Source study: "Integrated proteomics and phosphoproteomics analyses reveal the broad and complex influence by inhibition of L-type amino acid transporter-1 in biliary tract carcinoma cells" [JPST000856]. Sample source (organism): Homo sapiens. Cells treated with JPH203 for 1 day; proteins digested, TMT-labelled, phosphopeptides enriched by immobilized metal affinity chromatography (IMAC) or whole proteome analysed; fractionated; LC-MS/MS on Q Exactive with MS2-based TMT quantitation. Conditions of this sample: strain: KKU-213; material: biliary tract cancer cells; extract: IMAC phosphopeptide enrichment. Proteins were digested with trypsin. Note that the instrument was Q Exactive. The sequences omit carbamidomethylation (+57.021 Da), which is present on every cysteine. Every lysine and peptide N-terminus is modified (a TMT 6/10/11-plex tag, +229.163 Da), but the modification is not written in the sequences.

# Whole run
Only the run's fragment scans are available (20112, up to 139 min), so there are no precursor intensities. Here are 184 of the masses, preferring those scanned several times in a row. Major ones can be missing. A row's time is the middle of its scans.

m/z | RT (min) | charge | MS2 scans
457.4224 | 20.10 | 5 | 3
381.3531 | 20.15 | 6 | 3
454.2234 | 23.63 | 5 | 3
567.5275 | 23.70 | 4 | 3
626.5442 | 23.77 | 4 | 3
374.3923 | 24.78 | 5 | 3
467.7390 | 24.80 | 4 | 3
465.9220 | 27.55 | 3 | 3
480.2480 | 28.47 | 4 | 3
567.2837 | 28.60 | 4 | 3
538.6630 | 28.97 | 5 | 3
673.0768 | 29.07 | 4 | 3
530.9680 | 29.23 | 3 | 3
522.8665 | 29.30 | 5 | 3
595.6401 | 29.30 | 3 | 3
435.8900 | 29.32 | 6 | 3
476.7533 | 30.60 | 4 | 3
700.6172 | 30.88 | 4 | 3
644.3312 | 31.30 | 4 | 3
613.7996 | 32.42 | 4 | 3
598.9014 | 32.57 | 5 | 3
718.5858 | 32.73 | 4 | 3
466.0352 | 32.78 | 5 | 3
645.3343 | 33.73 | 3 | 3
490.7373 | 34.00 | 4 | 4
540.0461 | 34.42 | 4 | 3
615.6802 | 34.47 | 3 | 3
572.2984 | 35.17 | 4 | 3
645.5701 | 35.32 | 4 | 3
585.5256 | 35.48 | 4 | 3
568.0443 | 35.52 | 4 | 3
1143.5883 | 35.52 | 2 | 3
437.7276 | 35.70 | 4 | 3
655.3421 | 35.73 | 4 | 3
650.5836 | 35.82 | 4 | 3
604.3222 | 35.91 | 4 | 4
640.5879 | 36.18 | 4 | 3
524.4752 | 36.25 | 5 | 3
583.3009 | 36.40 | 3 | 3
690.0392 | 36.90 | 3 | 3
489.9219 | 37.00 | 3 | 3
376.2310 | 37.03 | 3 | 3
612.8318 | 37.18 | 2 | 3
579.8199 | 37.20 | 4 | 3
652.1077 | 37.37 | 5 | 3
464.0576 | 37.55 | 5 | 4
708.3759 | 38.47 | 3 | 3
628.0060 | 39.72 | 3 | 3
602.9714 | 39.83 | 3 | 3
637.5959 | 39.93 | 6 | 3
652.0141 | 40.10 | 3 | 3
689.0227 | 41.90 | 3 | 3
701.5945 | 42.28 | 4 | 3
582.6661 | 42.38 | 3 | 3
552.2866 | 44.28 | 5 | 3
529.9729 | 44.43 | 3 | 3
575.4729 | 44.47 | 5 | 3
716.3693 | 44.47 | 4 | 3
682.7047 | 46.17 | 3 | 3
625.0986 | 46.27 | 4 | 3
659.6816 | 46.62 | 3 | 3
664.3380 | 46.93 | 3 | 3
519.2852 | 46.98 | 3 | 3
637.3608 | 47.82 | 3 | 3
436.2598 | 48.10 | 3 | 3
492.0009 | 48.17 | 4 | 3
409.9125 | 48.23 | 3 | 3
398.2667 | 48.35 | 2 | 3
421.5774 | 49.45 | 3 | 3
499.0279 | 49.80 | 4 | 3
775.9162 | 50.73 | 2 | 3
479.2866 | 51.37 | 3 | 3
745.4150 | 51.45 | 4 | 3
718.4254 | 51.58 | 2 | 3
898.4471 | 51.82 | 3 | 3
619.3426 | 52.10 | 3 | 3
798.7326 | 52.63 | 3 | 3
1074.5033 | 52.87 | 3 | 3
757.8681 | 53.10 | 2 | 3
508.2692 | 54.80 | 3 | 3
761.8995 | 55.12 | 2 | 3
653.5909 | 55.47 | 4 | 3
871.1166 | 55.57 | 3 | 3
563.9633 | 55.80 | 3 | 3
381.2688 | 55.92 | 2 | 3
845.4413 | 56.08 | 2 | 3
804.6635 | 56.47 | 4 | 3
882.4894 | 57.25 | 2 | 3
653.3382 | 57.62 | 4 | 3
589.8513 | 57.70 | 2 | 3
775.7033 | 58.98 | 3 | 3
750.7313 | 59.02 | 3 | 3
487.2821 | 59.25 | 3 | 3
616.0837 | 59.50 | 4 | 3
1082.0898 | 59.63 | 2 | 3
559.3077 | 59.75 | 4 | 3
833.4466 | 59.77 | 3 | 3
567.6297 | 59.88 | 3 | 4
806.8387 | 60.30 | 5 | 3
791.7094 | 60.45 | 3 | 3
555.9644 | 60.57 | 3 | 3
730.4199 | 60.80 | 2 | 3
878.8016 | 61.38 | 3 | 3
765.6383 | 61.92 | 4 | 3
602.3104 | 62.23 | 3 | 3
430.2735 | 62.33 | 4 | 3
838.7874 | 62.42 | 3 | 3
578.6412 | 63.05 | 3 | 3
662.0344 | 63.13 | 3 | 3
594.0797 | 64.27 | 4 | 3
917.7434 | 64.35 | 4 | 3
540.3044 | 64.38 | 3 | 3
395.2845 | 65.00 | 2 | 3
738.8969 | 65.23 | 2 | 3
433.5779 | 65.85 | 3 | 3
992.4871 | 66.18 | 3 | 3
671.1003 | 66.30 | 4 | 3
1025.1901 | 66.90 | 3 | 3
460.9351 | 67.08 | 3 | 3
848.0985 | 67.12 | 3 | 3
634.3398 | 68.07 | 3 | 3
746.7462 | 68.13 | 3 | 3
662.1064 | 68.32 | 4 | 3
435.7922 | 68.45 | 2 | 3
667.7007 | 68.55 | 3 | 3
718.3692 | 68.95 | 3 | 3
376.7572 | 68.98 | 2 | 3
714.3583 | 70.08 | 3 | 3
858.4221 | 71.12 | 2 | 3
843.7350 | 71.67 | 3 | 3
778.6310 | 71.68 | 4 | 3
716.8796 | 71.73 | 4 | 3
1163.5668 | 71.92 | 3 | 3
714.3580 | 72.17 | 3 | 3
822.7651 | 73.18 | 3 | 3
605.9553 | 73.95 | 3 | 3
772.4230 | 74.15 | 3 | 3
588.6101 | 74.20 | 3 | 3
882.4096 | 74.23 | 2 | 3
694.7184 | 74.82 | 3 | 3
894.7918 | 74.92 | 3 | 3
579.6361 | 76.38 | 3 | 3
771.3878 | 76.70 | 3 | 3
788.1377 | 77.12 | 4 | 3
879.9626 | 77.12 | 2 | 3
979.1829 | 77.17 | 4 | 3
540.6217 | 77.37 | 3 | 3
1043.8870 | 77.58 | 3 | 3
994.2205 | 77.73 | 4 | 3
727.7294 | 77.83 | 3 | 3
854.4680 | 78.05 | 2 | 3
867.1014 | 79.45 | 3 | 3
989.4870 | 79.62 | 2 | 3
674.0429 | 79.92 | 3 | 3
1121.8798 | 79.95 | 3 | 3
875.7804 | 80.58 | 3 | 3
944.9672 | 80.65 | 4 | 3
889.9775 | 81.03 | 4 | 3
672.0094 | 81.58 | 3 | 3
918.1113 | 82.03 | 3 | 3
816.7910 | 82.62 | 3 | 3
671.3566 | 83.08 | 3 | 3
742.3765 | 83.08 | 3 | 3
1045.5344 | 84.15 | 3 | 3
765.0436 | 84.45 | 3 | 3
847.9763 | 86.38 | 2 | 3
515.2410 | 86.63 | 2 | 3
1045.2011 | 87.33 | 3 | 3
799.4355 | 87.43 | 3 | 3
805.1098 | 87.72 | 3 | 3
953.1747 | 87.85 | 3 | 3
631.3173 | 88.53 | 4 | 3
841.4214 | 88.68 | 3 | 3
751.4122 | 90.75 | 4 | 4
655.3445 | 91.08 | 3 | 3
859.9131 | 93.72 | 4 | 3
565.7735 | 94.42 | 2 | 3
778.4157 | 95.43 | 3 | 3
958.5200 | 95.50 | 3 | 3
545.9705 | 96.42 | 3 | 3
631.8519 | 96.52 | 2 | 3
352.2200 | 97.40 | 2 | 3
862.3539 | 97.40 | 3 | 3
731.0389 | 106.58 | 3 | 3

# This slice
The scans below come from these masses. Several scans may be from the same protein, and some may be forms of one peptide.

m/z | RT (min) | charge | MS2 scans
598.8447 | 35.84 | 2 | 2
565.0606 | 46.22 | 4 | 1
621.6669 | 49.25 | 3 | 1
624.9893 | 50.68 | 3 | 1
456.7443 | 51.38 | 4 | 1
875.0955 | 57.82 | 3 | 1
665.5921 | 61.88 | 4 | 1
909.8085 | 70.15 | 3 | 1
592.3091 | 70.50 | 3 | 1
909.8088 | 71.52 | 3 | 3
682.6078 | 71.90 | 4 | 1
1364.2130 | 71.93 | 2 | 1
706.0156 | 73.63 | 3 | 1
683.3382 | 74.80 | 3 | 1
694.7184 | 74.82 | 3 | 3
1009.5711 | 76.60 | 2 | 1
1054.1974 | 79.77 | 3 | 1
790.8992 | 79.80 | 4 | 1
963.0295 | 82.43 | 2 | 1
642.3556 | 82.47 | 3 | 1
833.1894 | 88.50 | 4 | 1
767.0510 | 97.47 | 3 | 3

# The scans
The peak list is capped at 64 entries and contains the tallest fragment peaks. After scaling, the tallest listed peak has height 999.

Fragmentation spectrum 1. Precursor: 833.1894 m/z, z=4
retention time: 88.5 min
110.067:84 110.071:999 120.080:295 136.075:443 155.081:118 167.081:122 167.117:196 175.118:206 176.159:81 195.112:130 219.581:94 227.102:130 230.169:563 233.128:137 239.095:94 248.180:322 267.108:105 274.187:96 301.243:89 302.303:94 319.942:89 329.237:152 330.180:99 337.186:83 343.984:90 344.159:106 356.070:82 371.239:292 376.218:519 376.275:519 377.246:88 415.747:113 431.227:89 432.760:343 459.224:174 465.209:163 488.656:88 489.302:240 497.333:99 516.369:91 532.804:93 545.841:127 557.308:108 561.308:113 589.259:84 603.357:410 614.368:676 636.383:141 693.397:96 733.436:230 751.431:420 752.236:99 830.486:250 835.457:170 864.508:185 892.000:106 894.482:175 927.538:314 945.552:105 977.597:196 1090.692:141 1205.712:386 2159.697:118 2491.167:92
Interpreted peaks: 110.071 = imm. H, 136.075 = imm. Y, 167.117 = internal PP-CO, 175.118 = y1, 195.112 = internal PP, 230.169 = intact tag, 267.108 = internal HE, 274.187 = y2, 301.243 = a1, 329.237 = b1, 371.239 = y3, 376.218 = b5++, 432.760 = b6++, 459.224 = internal PPYT, 465.209 = internal PTHE, 489.302 = b7++, 545.841 = b8++, 557.308 = b13+++, 603.357 = b9++, 614.368 = b4, 693.397 = b11-H2O++, 751.431 = b5, 835.457 = b13++, 864.508 = b6, 892.000 = b14++, 894.482 = y8-H3PO4, 977.597 = b7, 1205.712 = b9
Candidates:
1) VLGDHLLLDPTHELPPYTPPPM(+15.99)LS(+79.97)PVR [80%]
2) VLGDHLLLDPTHELPPY(+79.97)TPPPM(+15.99)LSPVR [10%]
3) VLGDHLLLDPTHELPPYT(+79.97)PPPM(+15.99)LSPVR [10%]
Localization is not certain.

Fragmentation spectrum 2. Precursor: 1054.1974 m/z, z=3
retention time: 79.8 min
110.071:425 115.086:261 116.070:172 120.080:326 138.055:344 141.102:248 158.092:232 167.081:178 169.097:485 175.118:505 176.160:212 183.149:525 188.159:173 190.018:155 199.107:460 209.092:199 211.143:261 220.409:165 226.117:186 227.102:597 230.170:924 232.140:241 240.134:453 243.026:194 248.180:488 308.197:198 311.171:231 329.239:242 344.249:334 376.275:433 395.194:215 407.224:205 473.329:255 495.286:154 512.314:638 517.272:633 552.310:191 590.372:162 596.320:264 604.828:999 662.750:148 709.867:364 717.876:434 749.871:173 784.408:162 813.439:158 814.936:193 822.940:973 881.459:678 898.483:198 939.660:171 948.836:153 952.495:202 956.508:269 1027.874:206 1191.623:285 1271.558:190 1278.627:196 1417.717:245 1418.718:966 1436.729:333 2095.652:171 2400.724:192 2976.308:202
Interpreted peaks: 120.080 = imm. F, 141.102 = internal PA-CO, 158.092 = y1-NH3, 169.097 = internal PA, 175.118 = y1, 183.149 = internal PL-CO, 199.107 = internal PE-CO, 209.092 = internal PE-H2O, 211.143 = internal PL, 226.117 = internal PAG, 227.102 = internal PE, 230.170 = intact tag, 240.134 = internal PAA, 308.197 = internal PLP, 311.171 = internal PAAA, 395.194 = internal PEPA, 407.224 = b6++, 512.314 = b3-H2O, 517.272 = y5, 604.828 = y13++, 709.867 = b11-H3PO4++, 717.876 = y15++, 784.408 = y8-NH3, 813.439 = b6, 814.936 = b13-H3PO4++, 822.940 = y17++, 881.459 = y9-NH3, 898.483 = y9, 952.495 = y10-NH3, 1191.623 = y13-NH3, 1417.717 = y15-NH3, 1418.718 = b11-H3PO4
Candidates:
1) RGSGPEIFT(+79.97)FDPLPEPAAAPAGRPSASR [90%]

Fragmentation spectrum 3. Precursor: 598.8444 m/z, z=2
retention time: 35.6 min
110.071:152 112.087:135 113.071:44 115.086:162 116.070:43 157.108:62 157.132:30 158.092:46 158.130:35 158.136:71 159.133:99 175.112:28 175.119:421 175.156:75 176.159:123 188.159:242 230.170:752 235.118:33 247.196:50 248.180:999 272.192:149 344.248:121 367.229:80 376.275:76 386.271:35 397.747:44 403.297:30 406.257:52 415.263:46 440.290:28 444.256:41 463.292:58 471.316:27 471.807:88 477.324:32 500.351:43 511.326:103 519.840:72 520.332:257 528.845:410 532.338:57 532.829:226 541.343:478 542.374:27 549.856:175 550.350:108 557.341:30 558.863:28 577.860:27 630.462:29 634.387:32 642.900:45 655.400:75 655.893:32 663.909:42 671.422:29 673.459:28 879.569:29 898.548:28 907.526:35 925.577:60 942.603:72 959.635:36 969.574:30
Interpreted peaks: 112.087 = imm. R-NH3, 157.108 = y1-H2O, 158.092 = y1-NH3, 175.119 = y1, 230.170 = intact tag, 386.271 = b1, 406.257 = b5-H3PO4++, 444.256 = y4-H3PO4, 542.374 = b2, 549.856 = prec-H3PO4++, 557.341 = y5-H3PO4
Candidates:
1) RRLSS(+79.97)LR [50%]
2) RRLS(+79.97)SLR [35%]
Localization is not certain.

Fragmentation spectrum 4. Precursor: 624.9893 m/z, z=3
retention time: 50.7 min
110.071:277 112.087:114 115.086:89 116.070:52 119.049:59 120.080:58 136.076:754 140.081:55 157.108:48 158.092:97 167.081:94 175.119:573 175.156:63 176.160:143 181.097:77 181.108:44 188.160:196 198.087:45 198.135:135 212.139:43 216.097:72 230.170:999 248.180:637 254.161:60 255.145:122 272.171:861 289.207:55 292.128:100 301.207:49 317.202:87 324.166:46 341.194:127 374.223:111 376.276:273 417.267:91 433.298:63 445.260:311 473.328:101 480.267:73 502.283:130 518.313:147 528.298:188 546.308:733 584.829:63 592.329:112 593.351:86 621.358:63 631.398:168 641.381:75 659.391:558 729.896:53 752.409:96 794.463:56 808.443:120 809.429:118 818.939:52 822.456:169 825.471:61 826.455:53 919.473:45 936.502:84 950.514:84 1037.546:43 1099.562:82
Interpreted peaks: 112.087 = imm. R-NH3, 136.076 = imm. Y, 157.108 = y1-H2O, 158.092 = y1-NH3, 175.119 = y1, 198.087 = internal QS-H2O, 216.097 = internal QS, 230.170 = intact tag, 254.161 = y2-H2O, 255.145 = y2-NH3, 272.171 = y2, 289.207 = a1, 292.128 = internal YQ, 317.202 = b1, 341.194 = y3-H3PO4, 374.223 = b2, 417.267 = a3, 445.260 = b3, 518.313 = a4, 528.298 = b4-H2O, 546.308 = b4, 592.329 = prec-H3PO4+++, 631.398 = a5, 641.381 = b5-H2O, 659.391 = b5, 729.896 = y13-H3PO4++, 752.409 = b12-H3PO4++, 794.463 = a6, 822.456 = b6, 825.471 = y7-H3PO4, 950.514 = b7, 1037.546 = b8
Candidates:
1) SGATLYQSQLRS(+79.97)PR [99%]

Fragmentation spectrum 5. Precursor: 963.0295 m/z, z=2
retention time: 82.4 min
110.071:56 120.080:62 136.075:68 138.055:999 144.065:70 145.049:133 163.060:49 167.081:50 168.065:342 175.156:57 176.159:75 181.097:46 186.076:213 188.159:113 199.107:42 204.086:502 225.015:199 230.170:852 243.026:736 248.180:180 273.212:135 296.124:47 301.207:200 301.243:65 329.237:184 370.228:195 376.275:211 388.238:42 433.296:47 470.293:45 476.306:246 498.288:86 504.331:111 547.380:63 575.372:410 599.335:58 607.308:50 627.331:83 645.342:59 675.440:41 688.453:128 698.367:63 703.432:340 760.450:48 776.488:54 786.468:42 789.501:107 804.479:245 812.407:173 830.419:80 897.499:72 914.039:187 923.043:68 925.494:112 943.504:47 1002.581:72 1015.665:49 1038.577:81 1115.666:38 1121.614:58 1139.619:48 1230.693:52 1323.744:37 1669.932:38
Interpreted peaks: 230.170 = intact tag, 273.212 = a1, 301.207 = b1, 370.228 = b2-H3PO4, 376.275 = y1, 498.288 = b3-H3PO4, 504.331 = y2, 575.372 = y3, 627.331 = b4-H3PO4, 688.453 = y4, 698.367 = b5-H3PO4, 789.501 = y5, 812.407 = b6-H3PO4, 914.039 = prec-H3PO4++, 925.494 = b7-H3PO4, 1015.665 = y7, 1038.577 = b8-H3PO4, 1139.619 = b9-H3PO4, 1323.744 = b11-H3PO4
Candidates:
1) AS(+79.97)QEANLLTLAQK [99%]

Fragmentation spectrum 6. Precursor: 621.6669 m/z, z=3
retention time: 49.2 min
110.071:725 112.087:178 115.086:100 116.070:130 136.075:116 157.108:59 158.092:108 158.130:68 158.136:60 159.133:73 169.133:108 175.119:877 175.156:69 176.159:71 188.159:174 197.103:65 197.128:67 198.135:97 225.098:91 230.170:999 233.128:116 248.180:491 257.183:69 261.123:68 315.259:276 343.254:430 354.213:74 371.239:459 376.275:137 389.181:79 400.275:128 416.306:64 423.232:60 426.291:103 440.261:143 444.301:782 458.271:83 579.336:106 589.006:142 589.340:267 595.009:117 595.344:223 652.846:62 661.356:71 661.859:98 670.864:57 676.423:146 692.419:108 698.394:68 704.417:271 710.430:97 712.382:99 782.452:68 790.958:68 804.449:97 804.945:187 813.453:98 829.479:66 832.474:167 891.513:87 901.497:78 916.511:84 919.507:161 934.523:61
Interpreted peaks: 110.071 = imm. H, 112.087 = imm. R-NH3, 136.075 = imm. Y, 157.108 = y1-H2O, 158.092 = y1-NH3, 169.133 = internal PV-CO, 175.119 = y1, 197.103 = internal SH-CO, 197.128 = internal PV, 225.098 = internal SH, 230.170 = intact tag, 233.128 = internal PY-CO, 261.123 = internal PY, 315.259 = a1, 343.254 = b1, 354.213 = y3-NH3, 371.239 = y3, 389.181 = internal PYQ, 416.306 = a2, 426.291 = b2-H2O, 440.261 = y4-H3PO4, 444.301 = b2, 589.006 = prec-H3PO4+++, 589.340 = prec-H3PO4+++ isotope, 661.356 = y11-H3PO4++, 661.859 = y11-H3PO4++ isotope, 676.423 = a4, 704.417 = b4, 832.474 = b5, 891.513 = a6, 901.497 = b6-H2O, 919.507 = b6
Candidates:
1) ITPYQSHLRS(+79.97)PVR [95%]

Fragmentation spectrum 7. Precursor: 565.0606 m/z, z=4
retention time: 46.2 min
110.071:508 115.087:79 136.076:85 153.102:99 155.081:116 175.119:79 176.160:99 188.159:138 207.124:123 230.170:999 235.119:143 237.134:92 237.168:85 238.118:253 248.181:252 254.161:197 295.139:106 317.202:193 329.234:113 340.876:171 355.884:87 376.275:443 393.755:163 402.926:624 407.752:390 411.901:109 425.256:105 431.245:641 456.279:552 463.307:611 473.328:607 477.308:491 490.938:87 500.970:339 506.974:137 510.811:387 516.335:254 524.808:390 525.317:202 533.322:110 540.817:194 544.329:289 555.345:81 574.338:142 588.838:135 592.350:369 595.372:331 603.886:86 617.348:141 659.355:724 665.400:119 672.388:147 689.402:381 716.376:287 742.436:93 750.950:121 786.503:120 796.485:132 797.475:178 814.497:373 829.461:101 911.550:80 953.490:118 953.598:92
Interpreted peaks: 230.170 = intact tag, 237.168 = y2++, 317.202 = b1, 376.275 = y1, 402.926 = y8+++, 431.245 = b2, 473.328 = y2, 477.308 = y6++, 516.335 = a3, 544.329 = b3, 595.372 = y8-NH3++, 603.886 = y8++, 659.355 = b4, 716.376 = b5, 750.950 = y12-H3PO4++, 953.490 = b8-H3PO4
Candidates:
1) SNIN(+0.98)GPGT(+79.97)PRPLNRPK [90%]

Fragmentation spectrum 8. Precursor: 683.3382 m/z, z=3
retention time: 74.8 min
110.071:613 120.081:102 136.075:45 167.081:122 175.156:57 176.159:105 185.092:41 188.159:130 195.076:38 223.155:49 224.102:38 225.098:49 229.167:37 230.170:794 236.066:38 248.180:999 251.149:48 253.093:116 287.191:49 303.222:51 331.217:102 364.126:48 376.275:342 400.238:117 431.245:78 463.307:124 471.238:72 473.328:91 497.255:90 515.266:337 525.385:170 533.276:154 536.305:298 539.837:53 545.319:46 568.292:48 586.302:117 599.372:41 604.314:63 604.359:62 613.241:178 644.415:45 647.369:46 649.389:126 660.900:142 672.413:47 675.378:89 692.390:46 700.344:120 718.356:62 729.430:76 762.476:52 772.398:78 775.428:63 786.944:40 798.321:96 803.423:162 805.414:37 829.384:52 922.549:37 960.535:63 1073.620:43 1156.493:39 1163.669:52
Interpreted peaks: no ion series assigned
Candidates: unassigned

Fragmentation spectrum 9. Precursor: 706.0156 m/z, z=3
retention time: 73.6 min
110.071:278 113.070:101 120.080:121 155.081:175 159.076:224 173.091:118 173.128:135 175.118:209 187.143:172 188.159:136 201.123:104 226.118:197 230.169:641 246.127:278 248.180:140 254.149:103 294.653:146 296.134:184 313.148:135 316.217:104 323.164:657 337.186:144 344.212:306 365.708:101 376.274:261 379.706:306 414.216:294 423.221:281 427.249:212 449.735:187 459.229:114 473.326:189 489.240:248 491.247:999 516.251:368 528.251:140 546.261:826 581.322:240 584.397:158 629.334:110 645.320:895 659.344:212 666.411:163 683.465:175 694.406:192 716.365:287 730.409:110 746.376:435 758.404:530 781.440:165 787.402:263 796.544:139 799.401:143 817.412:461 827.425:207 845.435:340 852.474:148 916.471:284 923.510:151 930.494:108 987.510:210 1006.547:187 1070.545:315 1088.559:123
Interpreted peaks: 155.081 = internal PG, 159.076 = internal SA, 173.091 = internal AT, 173.128 = internal LS-CO, 175.118 = y1, 201.123 = internal LS, 230.169 = intact tag, 316.217 = a1, 344.212 = b1, 427.249 = b2-CH4SO, 489.240 = y5-H3PO4, 491.247 = b2, 546.261 = y6-H3PO4, 581.322 = b4-CH4SO, 645.320 = b4, 659.344 = y7-H3PO4, 694.406 = b5-CH4SO, 730.409 = a5, 746.376 = y8-H3PO4, 758.404 = b5, 781.440 = b6-CH4SO, 817.412 = y9-H3PO4, 827.425 = b6-H2O, 845.435 = b6, 852.474 = b7-CH4SO, 916.471 = b7, 923.510 = b8-CH4SO, 930.494 = y10-H3PO4, 987.510 = b8, 1070.545 = b9-H2O, 1088.559 = b9
Candidates:
1) NM(+15.99)PGLSAATLASLGGTSS(+79.97)R [45%]
2) NM(+15.99)PGLSAATLASLGGTS(+79.97)SR [30%]
3) NM(+15.99)PGLSAATLASLGGT(+79.97)SSR [25%]
Localization is not certain.

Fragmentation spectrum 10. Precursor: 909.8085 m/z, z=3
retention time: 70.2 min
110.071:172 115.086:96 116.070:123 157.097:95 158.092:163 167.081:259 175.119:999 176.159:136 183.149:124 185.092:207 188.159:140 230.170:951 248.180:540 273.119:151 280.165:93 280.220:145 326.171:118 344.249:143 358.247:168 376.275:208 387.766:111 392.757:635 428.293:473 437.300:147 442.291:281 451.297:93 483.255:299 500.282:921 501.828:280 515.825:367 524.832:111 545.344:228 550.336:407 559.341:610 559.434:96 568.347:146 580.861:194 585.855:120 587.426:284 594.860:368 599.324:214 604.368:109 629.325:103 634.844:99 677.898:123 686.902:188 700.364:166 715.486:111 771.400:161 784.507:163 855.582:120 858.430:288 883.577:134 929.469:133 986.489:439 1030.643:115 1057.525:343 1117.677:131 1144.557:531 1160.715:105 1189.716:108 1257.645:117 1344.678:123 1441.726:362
Interpreted peaks: 157.097 = internal PS-CO, 158.092 = y1-NH3, 167.081 = internal PS-H2O, 175.119 = y1, 185.092 = internal PS, 230.170 = intact tag, 273.119 = y2-NH3, 326.171 = internal PLD, 358.247 = b2++, 392.757 = b3-H3PO4++, 442.291 = b4-H3PO4++, 483.255 = y4-NH3, 500.282 = y4, 515.825 = b5-H3PO4++, 559.341 = b6-H3PO4++, 559.434 = a1, 587.426 = b1, 594.860 = b7-H3PO4++, 599.324 = b6-H2O++, 629.325 = y5, 634.844 = b7-H2O++, 686.902 = b9-H3PO4++, 700.364 = y6, 715.486 = b2, 771.400 = y7, 784.507 = b3-H3PO4, 858.430 = y8, 883.577 = b4-H3PO4, 929.469 = y9, 986.489 = y10, 1030.643 = b5-H3PO4, 1057.525 = y11, 1117.677 = b6-H3PO4, 1144.557 = y12, 1257.645 = y13, 1344.678 = y14, 1441.726 = y15
Candidates:
1) KQS(+79.97)VFSAPSLSAGASAAEPLDR [98%]

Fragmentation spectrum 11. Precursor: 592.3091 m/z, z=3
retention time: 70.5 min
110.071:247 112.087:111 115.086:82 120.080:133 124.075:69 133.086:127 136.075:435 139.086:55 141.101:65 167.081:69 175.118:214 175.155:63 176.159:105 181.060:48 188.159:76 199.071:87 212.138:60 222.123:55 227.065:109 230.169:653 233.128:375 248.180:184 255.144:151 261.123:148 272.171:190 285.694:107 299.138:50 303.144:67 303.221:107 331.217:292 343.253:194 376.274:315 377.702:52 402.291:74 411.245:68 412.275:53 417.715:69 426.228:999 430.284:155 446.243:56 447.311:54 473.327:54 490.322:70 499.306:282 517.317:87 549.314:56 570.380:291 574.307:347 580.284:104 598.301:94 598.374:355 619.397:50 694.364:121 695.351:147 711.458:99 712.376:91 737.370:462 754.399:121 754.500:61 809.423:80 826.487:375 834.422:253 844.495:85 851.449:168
Interpreted peaks: 112.087 = imm. R-NH3, 136.075 = imm. Y, 175.118 = y1, 230.169 = intact tag, 233.128 = internal PY-CO, 255.144 = y2-NH3, 261.123 = internal PY, 272.171 = y2, 303.221 = a1, 331.217 = b1, 377.702 = y5++, 402.291 = a2, 411.245 = y3-NH3, 412.275 = b2-H2O, 417.715 = y6-NH3++, 426.228 = y6++, 430.284 = b2, 499.306 = b3-H3PO4, 574.307 = y4-NH3, 580.284 = internal PYYR, 598.374 = b4-H3PO4, 711.458 = b5-H3PO4, 737.370 = y5-NH3, 754.399 = y5, 826.487 = b6-H3PO4, 834.422 = y6-NH3, 851.449 = y6
Candidates:
1) TVS(+79.97)VLDPYYRPR [99%]

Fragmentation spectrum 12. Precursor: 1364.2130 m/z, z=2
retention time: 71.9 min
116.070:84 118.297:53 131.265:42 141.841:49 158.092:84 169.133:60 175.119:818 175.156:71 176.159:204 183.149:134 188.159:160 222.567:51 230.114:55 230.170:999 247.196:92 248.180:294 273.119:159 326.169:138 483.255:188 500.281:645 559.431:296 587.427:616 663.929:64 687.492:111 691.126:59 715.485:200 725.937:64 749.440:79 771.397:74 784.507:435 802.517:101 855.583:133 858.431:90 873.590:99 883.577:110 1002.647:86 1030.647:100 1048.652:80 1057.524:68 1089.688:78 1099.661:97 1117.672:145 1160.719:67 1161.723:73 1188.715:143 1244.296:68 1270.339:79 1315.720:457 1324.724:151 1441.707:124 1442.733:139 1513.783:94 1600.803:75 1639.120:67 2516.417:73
Same neutral mass as scan 10, in a different charge state, but 2 min later. A modification may sit on another residue here, which would move the fragments between the two sites. Recurring here: that scan's b1, b2, y1, y4, y7, y8 and y11.
Interpreted peaks: 158.092 = y1-NH3, 175.119 = y1, 230.114 = internal ASA, 230.170 = intact tag, 273.119 = y2-NH3, 326.169 = internal PLD, 483.255 = y4-NH3, 500.281 = y4, 559.431 = a1, 587.427 = b1, 687.492 = a2, 715.485 = b2, 771.397 = y7, 784.507 = b3-H2O, 802.517 = b3, 858.431 = y8, 883.577 = b4-H2O, 1030.647 = b5-H2O, 1048.652 = b5, 1057.524 = y11, 1117.672 = b6-H3PO4, 1188.715 = b7-H3PO4
Candidates:
1) KQSVFS(+79.97)APSLSAGASAAEPLDR [95%]

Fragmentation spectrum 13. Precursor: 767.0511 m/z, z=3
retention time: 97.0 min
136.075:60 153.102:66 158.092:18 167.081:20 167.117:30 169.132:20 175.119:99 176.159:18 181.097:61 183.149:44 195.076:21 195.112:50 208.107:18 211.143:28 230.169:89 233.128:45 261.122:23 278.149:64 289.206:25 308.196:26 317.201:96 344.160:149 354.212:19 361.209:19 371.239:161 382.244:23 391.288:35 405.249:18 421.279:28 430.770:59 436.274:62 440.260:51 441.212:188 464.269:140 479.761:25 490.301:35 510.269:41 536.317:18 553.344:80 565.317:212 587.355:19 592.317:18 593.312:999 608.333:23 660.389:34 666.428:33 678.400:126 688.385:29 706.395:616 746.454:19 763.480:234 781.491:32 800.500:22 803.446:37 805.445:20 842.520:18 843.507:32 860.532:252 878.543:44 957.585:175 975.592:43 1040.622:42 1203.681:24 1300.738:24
Interpreted peaks: 136.075 = imm. Y, 158.092 = y1-NH3, 167.117 = internal PP-CO, 175.119 = y1, 183.149 = internal LP-CO, 195.112 = internal PP, 211.143 = internal LP, 230.169 = intact tag, 233.128 = internal PY-CO, 261.122 = internal PY, 289.206 = a1, 308.196 = internal LPP, 317.201 = b1, 354.212 = y3-NH3, 371.239 = y3, 382.244 = y7-H3PO4++, 405.249 = internal PPPI, 421.279 = internal PPIL, 430.770 = y8-H3PO4++, 436.274 = a2, 440.260 = y4-H3PO4, 464.269 = b2, 479.761 = y8++, 553.344 = y5-H3PO4, 565.317 = a3, 593.312 = b3, 666.428 = y6-H3PO4, 678.400 = a4, 688.385 = b4-H2O, 706.395 = b4, 763.480 = y7-H3PO4, 803.446 = b5, 860.532 = y8-H3PO4, 957.585 = y9-H3PO4
Candidates:
1) SFELPPYT(+79.97)PPPILS(+79.97)PVR [80%]
2) SFELPPY(+79.97)TPPPILS(+79.97)PVR [20%]
Localization is not certain.

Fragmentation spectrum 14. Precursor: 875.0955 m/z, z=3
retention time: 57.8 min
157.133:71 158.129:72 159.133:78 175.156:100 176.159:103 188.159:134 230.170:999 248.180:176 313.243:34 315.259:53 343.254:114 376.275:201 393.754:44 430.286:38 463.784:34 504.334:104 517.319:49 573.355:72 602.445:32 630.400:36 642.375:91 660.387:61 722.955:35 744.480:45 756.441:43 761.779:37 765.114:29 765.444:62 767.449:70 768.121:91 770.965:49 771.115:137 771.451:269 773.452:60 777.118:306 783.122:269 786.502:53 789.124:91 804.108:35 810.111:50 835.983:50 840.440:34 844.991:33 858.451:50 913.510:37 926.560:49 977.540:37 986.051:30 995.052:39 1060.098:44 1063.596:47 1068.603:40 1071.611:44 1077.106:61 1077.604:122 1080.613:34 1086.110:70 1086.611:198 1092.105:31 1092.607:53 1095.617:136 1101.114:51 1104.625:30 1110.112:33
Interpreted peaks: 230.170 = intact tag, 315.259 = a1, 343.254 = b1, 376.275 = y1, 393.754 = b5++, 430.286 = b2, 463.784 = b7-H3PO4++, 504.334 = y2, 517.319 = b3, 573.355 = y3-H3PO4, 630.400 = b4, 660.387 = y4-H3PO4, 786.502 = b5, 926.560 = b7-H3PO4
Candidates:
1) LSSLRAS(+79.97)TSKS(+79.97)ESS(+79.97)QK [30%]
2) LSSLRAS(+79.97)TS(+79.97)KSESS(+79.97)QK [30%]
3) LSSLRAS(+79.97)T(+79.97)SKSESS(+79.97)QK [15%]
4) LSSLRAS(+79.97)TSKS(+79.97)ES(+79.97)SQK [5%]
Localization is not certain.

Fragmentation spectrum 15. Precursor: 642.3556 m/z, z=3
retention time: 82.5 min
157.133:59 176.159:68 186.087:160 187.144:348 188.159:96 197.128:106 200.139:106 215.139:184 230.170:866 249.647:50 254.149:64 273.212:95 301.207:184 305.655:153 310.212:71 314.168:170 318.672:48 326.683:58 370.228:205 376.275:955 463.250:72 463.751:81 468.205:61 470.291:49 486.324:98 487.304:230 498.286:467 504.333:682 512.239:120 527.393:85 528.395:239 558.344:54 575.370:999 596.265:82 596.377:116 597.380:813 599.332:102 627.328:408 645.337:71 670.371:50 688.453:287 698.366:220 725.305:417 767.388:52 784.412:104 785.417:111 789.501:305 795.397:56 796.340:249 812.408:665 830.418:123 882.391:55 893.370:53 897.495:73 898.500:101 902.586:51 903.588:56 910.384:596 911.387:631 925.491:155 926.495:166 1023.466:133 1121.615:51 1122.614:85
Same neutral mass as scan 5, at another charge and at about the same time. Recurring here: scan 5's b1, y1, y2, y3, y4 and y5.
Interpreted peaks: 186.087 = internal AN, 187.144 = internal LT-CO, 197.128 = internal LT-H2O, 215.139 = internal LT, 230.170 = intact tag, 273.212 = a1, 301.207 = b1, 370.228 = b2-H3PO4, 376.275 = y1, 468.205 = b2, 486.324 = y2-H2O, 487.304 = y2-NH3, 498.286 = b3-H3PO4, 504.333 = y2, 558.344 = y3-NH3, 575.370 = y3, 596.265 = b3, 627.328 = b4-H3PO4, 688.453 = y4, 698.366 = b5-H3PO4, 725.305 = b4, 789.501 = y5, 796.340 = b5, 812.408 = b6-H3PO4, 882.391 = a6, 902.586 = y6, 903.588 = y6 isotope, 910.384 = b6, 911.387 = b6 isotope, 925.491 = b7-H3PO4, 926.495 = b7-H3PO4 isotope, 1023.466 = b7
Candidates:
1) AS(+79.97)QEANLLTLAQK [99%]

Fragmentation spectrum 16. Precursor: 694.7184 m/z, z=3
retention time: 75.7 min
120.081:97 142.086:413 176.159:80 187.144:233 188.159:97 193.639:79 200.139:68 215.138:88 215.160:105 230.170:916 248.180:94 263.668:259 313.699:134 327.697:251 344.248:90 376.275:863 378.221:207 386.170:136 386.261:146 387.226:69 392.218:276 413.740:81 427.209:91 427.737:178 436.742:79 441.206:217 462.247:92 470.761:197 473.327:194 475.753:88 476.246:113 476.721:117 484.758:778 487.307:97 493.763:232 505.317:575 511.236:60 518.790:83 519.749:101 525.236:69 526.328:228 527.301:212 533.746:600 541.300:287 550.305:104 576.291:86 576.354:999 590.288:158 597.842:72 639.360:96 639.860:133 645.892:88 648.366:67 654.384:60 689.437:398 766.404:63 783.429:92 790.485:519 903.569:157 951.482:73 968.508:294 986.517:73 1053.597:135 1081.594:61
Interpreted peaks: 193.639 = b1++, 230.170 = intact tag, 263.668 = b3-H3PO4++, 327.697 = b4-H3PO4++, 376.275 = y1, 392.218 = b5-H3PO4++, 427.737 = b6-H3PO4++, 441.206 = b5++, 476.721 = b6++, 484.758 = b7-H3PO4++, 487.307 = y2-NH3, 525.236 = b7-NH3++, 526.328 = b3-H3PO4, 533.746 = b7++, 541.300 = b8-H3PO4++, 590.288 = b8++, 597.842 = b9-H3PO4++, 648.366 = b10-H3PO4++, 654.384 = b4-H3PO4, 783.429 = b5-H3PO4, 968.508 = b7-H3PO4, 1081.594 = b8-H3PO4
Candidates:
1) RAS(+79.97)QEANLLTLAQK selected as M+1 [70%]

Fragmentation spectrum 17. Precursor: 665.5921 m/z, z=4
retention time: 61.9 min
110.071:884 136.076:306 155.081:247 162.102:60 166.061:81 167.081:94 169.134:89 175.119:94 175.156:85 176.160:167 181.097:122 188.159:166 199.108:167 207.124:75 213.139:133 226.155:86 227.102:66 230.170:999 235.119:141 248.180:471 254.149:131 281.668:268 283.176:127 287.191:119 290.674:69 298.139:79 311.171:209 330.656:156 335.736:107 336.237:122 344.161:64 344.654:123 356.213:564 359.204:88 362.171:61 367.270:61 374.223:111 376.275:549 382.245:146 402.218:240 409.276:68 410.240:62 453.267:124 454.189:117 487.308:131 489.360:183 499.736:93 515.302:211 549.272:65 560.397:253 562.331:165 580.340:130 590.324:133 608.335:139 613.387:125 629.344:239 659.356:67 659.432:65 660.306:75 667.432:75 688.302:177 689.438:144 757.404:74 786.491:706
Interpreted peaks: 110.071 = imm. H, 136.076 = imm. Y, 230.170 = intact tag, 254.149 = internal PGV, 287.191 = b1, 298.139 = internal PEA, 311.171 = internal PGVG, 344.161 = internal PTY-H2O, 344.654 = b4++, 356.213 = b2-H3PO4, 362.171 = internal PTY, 376.275 = y1, 410.240 = internal PGVGV, 453.267 = b3-H3PO4, 454.189 = b2, 489.360 = y2, 499.736 = b8++, 549.272 = b9++, 560.397 = y3, 590.324 = b4-H3PO4, 660.306 = a4, 688.302 = b4, 689.438 = y4, 786.491 = y5
Candidates:
1) GS(+79.97)PHPGVGVPTYYNHPEALK selected as M+1 [85%]
2) GS(+79.97)PHPGVGVPTYYN(+0.98)HPEALK [15%]
Deamidation and a 13C precursor both add about 1 Da.

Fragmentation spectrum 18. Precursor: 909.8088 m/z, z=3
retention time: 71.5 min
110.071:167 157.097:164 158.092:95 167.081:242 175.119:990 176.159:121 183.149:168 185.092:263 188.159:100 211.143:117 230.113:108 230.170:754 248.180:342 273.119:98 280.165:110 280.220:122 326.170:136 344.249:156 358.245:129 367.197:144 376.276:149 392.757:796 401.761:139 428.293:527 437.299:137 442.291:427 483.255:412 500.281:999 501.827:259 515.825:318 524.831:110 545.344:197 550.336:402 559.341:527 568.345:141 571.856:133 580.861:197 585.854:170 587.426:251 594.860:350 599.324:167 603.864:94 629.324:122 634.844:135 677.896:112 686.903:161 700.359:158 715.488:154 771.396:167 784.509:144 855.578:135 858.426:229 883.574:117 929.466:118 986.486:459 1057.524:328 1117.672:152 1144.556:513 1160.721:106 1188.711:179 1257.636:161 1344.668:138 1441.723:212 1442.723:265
The same precursor as scan 10. Recurring here: scan 10's y8, y9, y10, y11, y12, y13, y14 and y15.
Interpreted peaks: 157.097 = internal PS-CO, 158.092 = y1-NH3, 167.081 = internal PS-H2O, 175.119 = y1, 183.149 = internal PL-CO, 185.092 = internal PS, 211.143 = internal PL, 230.113 = internal ASA, 230.170 = intact tag, 273.119 = y2-NH3, 326.170 = internal PLD, 358.245 = b2++, 392.757 = b3-H3PO4++, 442.291 = b4-H3PO4++, 483.255 = y4-NH3, 500.281 = y4, 515.825 = b5-H3PO4++, 559.341 = b6-H3PO4++, 587.426 = b1, 594.860 = b7-H3PO4++, 599.324 = b6-H2O++, 629.324 = y5, 634.844 = b7-H2O++, 686.903 = b9-H3PO4++, 700.359 = y6, 715.488 = b2, 771.396 = y7, 784.509 = b3-H3PO4, 858.426 = y8, 883.574 = b4-H3PO4, 929.466 = y9, 986.486 = y10, 1057.524 = y11, 1117.672 = b6-H3PO4, 1144.556 = y12, 1188.711 = b7-H3PO4, 1257.636 = y13, 1344.668 = y14, 1441.723 = y15, 1442.723 = y15 isotope
Candidates:
1) KQS(+79.97)VFSAPSLSAGASAAEPLDR [95%]
2) KQSVFS(+79.97)APSLSAGASAAEPLDR [5%]
Localization is not certain.

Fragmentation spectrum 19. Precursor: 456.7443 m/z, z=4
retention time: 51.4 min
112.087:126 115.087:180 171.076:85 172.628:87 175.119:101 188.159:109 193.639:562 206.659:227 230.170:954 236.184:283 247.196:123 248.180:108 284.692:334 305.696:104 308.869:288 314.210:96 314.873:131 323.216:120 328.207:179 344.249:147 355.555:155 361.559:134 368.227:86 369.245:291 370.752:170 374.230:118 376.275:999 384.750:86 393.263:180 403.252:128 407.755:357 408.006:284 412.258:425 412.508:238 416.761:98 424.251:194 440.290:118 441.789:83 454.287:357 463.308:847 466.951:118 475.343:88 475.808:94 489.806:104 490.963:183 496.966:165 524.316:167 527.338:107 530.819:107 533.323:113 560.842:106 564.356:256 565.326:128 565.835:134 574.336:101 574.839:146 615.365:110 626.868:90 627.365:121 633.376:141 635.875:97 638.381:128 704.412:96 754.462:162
Interpreted peaks: 112.087 = imm. R-NH3, 193.639 = b1++, 230.170 = intact tag, 284.692 = b3-H3PO4++, 328.207 = b4-H3PO4++, 376.275 = y1, 384.750 = b5-H3PO4++, 463.308 = y2, 530.819 = y8-H3PO4++, 564.356 = y3, 633.376 = y4-H3PO4, 704.412 = y5-H3PO4
Candidates:
1) RLS(+79.97)SLRAS(+79.97)TSK [85%]
2) RLS(+79.97)SLRAST(+79.97)SK [10%]
Localization is not certain.

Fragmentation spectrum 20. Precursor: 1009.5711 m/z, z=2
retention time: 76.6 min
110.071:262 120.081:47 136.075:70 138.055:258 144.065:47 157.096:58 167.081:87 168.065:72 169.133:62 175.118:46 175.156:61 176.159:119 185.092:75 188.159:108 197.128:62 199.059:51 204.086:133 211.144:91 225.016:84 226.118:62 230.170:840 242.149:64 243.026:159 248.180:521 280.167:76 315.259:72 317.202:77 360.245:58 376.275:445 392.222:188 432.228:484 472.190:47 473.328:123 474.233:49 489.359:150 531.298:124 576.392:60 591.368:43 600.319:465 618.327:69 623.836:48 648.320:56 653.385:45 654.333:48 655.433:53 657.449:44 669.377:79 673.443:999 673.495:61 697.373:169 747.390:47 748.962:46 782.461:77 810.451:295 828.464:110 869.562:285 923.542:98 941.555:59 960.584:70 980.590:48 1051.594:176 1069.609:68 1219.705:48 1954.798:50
Interpreted peaks: 157.096 = internal PS-CO, 167.081 = internal PS-H2O, 169.133 = internal PV-CO, 185.092 = internal PS, 197.128 = internal PV, 211.144 = internal PI, 226.118 = internal QP, 230.170 = intact tag, 242.149 = internal IQ, 317.202 = b1, 376.275 = y1, 432.228 = b2, 489.359 = y2, 531.298 = b3, 576.392 = y3, 600.319 = b4-H3PO4, 655.433 = y4-H2O, 673.443 = y4, 697.373 = b5-H3PO4, 810.451 = b6-H3PO4, 869.562 = y6, 923.542 = b7-H3PO4, 960.584 = prec-H3PO4++, 980.590 = y7-NH3, 1051.594 = b8-H3PO4
Candidates:
1) SDVS(+79.97)PIIQPVPSIK [99%]

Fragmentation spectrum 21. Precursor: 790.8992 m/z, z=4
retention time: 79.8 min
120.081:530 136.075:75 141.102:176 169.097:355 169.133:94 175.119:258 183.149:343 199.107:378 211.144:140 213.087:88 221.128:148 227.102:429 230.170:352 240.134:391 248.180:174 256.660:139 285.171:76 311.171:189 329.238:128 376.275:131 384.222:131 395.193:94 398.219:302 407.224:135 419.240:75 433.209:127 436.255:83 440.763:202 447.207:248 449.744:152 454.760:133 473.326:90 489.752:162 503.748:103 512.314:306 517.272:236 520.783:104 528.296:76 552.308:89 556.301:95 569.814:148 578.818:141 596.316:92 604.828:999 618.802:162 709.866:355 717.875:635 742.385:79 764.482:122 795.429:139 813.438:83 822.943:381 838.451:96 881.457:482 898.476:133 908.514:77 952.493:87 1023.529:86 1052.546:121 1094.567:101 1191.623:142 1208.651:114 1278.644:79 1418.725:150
The same neutral mass as scan 2, in a different charge state and at about the same time. A modification may sit on another residue here, which would move the fragments between the two sites. The peaks in common include scan 2's y1, y5, y9, y13++, y15++ and y17++.
Interpreted peaks: 120.081 = imm. F, 141.102 = internal PA-CO, 169.097 = internal PA, 175.119 = y1, 183.149 = internal PL-CO, 199.107 = internal PE-CO, 211.144 = internal PL, 213.087 = internal DP, 227.102 = internal PE, 230.170 = intact tag, 240.134 = internal PAA, 256.660 = b3-H3PO4++, 285.171 = b4-H3PO4++, 311.171 = internal PAAA, 395.193 = internal PEPA, 398.219 = b6-H3PO4++, 447.207 = b6++, 449.744 = y9++, 454.760 = b7-H3PO4++, 503.748 = b7++, 512.314 = b3-H3PO4, 517.272 = y5, 520.783 = y11++, 528.296 = b8-H3PO4++, 556.301 = y12++, 578.818 = b9-H3PO4++, 596.316 = y13-NH3++, 604.828 = y13++, 618.802 = b9-H2O++, 709.866 = b11-H3PO4++, 717.875 = y15++, 795.429 = b6-H3PO4, 822.943 = y17++, 881.457 = y9-NH3, 898.476 = y9, 908.514 = b7-H3PO4, 952.493 = y10-NH3, 1023.529 = y11-NH3, 1094.567 = y12-NH3, 1191.623 = y13-NH3, 1208.651 = y13, 1418.725 = b11-H3PO4
Candidates:
1) RGS(+79.97)GPEIFTFDPLPEPAAAPAGRPSASR [99%]

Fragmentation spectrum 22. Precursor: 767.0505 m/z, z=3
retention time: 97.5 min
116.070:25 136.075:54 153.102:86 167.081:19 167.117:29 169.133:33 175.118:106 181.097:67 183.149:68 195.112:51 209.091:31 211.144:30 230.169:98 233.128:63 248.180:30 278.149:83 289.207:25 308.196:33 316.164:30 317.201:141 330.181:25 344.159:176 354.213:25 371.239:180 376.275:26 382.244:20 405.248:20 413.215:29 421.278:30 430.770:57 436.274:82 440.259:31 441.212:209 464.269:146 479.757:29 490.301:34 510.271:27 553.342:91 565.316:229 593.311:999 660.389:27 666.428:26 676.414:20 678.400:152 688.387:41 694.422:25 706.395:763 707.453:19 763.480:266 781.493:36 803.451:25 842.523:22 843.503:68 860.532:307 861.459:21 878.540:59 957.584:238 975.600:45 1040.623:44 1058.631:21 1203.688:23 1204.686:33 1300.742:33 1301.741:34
Interpreted peaks: 136.075 = imm. Y, 167.117 = internal PP-CO, 175.118 = y1, 183.149 = internal LP-CO, 195.112 = internal PP, 211.144 = internal LP, 230.169 = intact tag, 289.207 = a1, 308.196 = internal LPP, 317.201 = b1, 354.213 = y3-NH3, 371.239 = y3, 382.244 = y7-H3PO4++, 405.248 = internal PPPI, 421.278 = internal PPIL, 430.770 = y8-H3PO4++, 436.274 = a2, 440.259 = y4-H3PO4, 464.269 = b2, 479.757 = y8++, 553.342 = y5-H3PO4, 565.316 = a3, 593.311 = b3, 666.428 = y6-H3PO4, 678.400 = a4, 688.387 = b4-H2O, 706.395 = b4, 763.480 = y7-H3PO4, 803.451 = b5, 860.532 = y8-H3PO4, 861.459 = y7, 957.584 = y9-H3PO4, 1058.631 = y10-H3PO4
Candidates:
1) SFELPPY(+79.97)TPPPILS(+79.97)PVR [60%]
2) SFELPPYT(+79.97)PPPILS(+79.97)PVR [40%]
Localization is not certain.

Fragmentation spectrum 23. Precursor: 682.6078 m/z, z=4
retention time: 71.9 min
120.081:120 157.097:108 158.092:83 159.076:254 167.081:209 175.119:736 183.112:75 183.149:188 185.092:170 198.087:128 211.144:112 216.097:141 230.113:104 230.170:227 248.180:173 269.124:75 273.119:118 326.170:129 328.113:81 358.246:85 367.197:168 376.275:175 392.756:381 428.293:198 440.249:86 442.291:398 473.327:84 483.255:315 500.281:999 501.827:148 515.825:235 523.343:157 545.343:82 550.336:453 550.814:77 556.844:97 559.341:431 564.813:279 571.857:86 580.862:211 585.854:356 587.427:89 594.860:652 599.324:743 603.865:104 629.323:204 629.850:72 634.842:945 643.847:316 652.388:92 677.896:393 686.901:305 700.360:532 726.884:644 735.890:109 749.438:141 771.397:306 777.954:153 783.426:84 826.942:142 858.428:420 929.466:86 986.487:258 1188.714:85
Same neutral mass as scan 10, at another charge, but 2 min later. The peaks in common include that scan's y1, y4, y5, y6, y7, y8, y9 and y10.
Interpreted peaks: 120.081 = imm. F, 157.097 = internal PS-CO, 158.092 = y1-NH3, 159.076 = internal SA, 167.081 = internal PS-H2O, 175.119 = y1, 183.149 = internal PL-CO, 185.092 = internal PS, 198.087 = internal SAG-H2O, 211.144 = internal PL, 216.097 = internal SAG, 230.113 = internal ASA, 230.170 = intact tag, 273.119 = y2-NH3, 326.170 = internal PLD, 358.246 = b2++, 392.756 = b3-H3PO4++, 442.291 = b4-H3PO4++, 483.255 = y4-NH3, 500.281 = y4, 515.825 = b5-H3PO4++, 559.341 = b6-H3PO4++, 564.813 = b5++, 587.427 = b1, 594.860 = b7-H3PO4++, 599.324 = b6-H2O++, 629.323 = y5, 634.842 = b7-H2O++, 643.847 = b7++, 686.901 = b9-H3PO4++, 700.360 = y6, 726.884 = b9-H2O++, 735.890 = b9++, 771.397 = y7, 783.426 = b10-H2O++, 826.942 = b11-H2O++, 858.428 = y8, 929.466 = y9, 986.487 = y10, 1188.714 = b7-H3PO4
Candidates:
1) KQS(+79.97)VFSAPSLSAGASAAEPLDR [99%]

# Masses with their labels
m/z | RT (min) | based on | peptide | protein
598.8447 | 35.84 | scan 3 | RRLSS(+79.97)LR (site uncertain) | RPS6
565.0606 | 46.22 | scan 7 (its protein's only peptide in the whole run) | SNIN(+0.98)GPGT(+79.97)PRPLNRPK | PPP4R2 (rests on one peptide)
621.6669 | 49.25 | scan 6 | ITPYQSHLRS(+79.97)PVR | MIDEAS
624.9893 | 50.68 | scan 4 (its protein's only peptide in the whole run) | SGATLYQSQLRS(+79.97)PR | TRERF1 (rests on one peptide)
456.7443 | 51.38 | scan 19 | RLS(+79.97)SLRAS(+79.97)TSK (site uncertain) | RPS6
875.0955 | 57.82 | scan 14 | LSSLRAS(+79.97)TSKS(+79.97)ESS(+79.97)QK (only a guess) | RPS6, if the peptide is right
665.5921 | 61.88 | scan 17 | GS(+79.97)PHPGVGVPTYYNHPEALK selected as M+1 | MIDEAS
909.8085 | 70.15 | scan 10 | KQS(+79.97)VFSAPSLSAGASAAEPLDR | ITPR3
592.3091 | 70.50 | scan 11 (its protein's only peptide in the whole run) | TVS(+79.97)VLDPYYRPR | TESK2 (rests on one peptide)
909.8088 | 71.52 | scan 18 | KQS(+79.97)VFSAPSLSAGASAAEPLDR (site uncertain) | ITPR3
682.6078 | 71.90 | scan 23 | KQS(+79.97)VFSAPSLSAGASAAEPLDR | ITPR3
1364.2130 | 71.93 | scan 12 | KQSVFS(+79.97)APSLSAGASAAEPLDR | ITPR3
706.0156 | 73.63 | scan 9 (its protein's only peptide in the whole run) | NM(+15.99)PGLSAATLASLGGTSS(+79.97)R (site uncertain) | LRRFIP1 (rests on one peptide)
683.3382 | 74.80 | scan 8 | unknown | -
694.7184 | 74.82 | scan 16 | RAS(+79.97)QEANLLTLAQK selected as M+1 (uncertain) | MIDEAS, if the peptide is right
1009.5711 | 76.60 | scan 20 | SDVS(+79.97)PIIQPVPSIK | USP8
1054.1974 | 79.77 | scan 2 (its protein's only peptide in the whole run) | RGSGPEIFT(+79.97)FDPLPEPAAAPAGRPSASR | IER3 (rests on one peptide)
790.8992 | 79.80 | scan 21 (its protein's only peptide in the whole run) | RGS(+79.97)GPEIFTFDPLPEPAAAPAGRPSASR | IER3 (rests on one peptide)
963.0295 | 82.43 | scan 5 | AS(+79.97)QEANLLTLAQK | MIDEAS
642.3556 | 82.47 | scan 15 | AS(+79.97)QEANLLTLAQK | MIDEAS
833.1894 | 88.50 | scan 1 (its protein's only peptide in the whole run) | VLGDHLLLDPTHELPPYTPPPM(+15.99)LS(+79.97)PVR (site uncertain) | TRERF1 (rests on one peptide)
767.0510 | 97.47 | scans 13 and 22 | SFELPPYT(+79.97)PPPILS(+79.97)PVR (site uncertain) | MIDEAS

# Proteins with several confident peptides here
- Scans 1 and 4: 2 peptides of Transcriptional-regulating factor 1 (TRERF1, Q96PN7). These scans cover residues 678-718 of its 1200 residues.
- Scans 3 and 19: 2 peptides of Small ribosomal subunit protein eS6 (RPS6, P62753). These scans cover residues 232-243 of its 249 residues. Scan 14 may belong here too.
- Scans 5, 6, 13, 15, 17 and 22: 4 peptides of Mitotic deacetylase-associated SANT domain protein (MIDEAS, Q6PJG2). These scans cover residues 147-166, 460-472, 627-639 and 648-664 of its 1045 residues. Scan 16 may belong here too.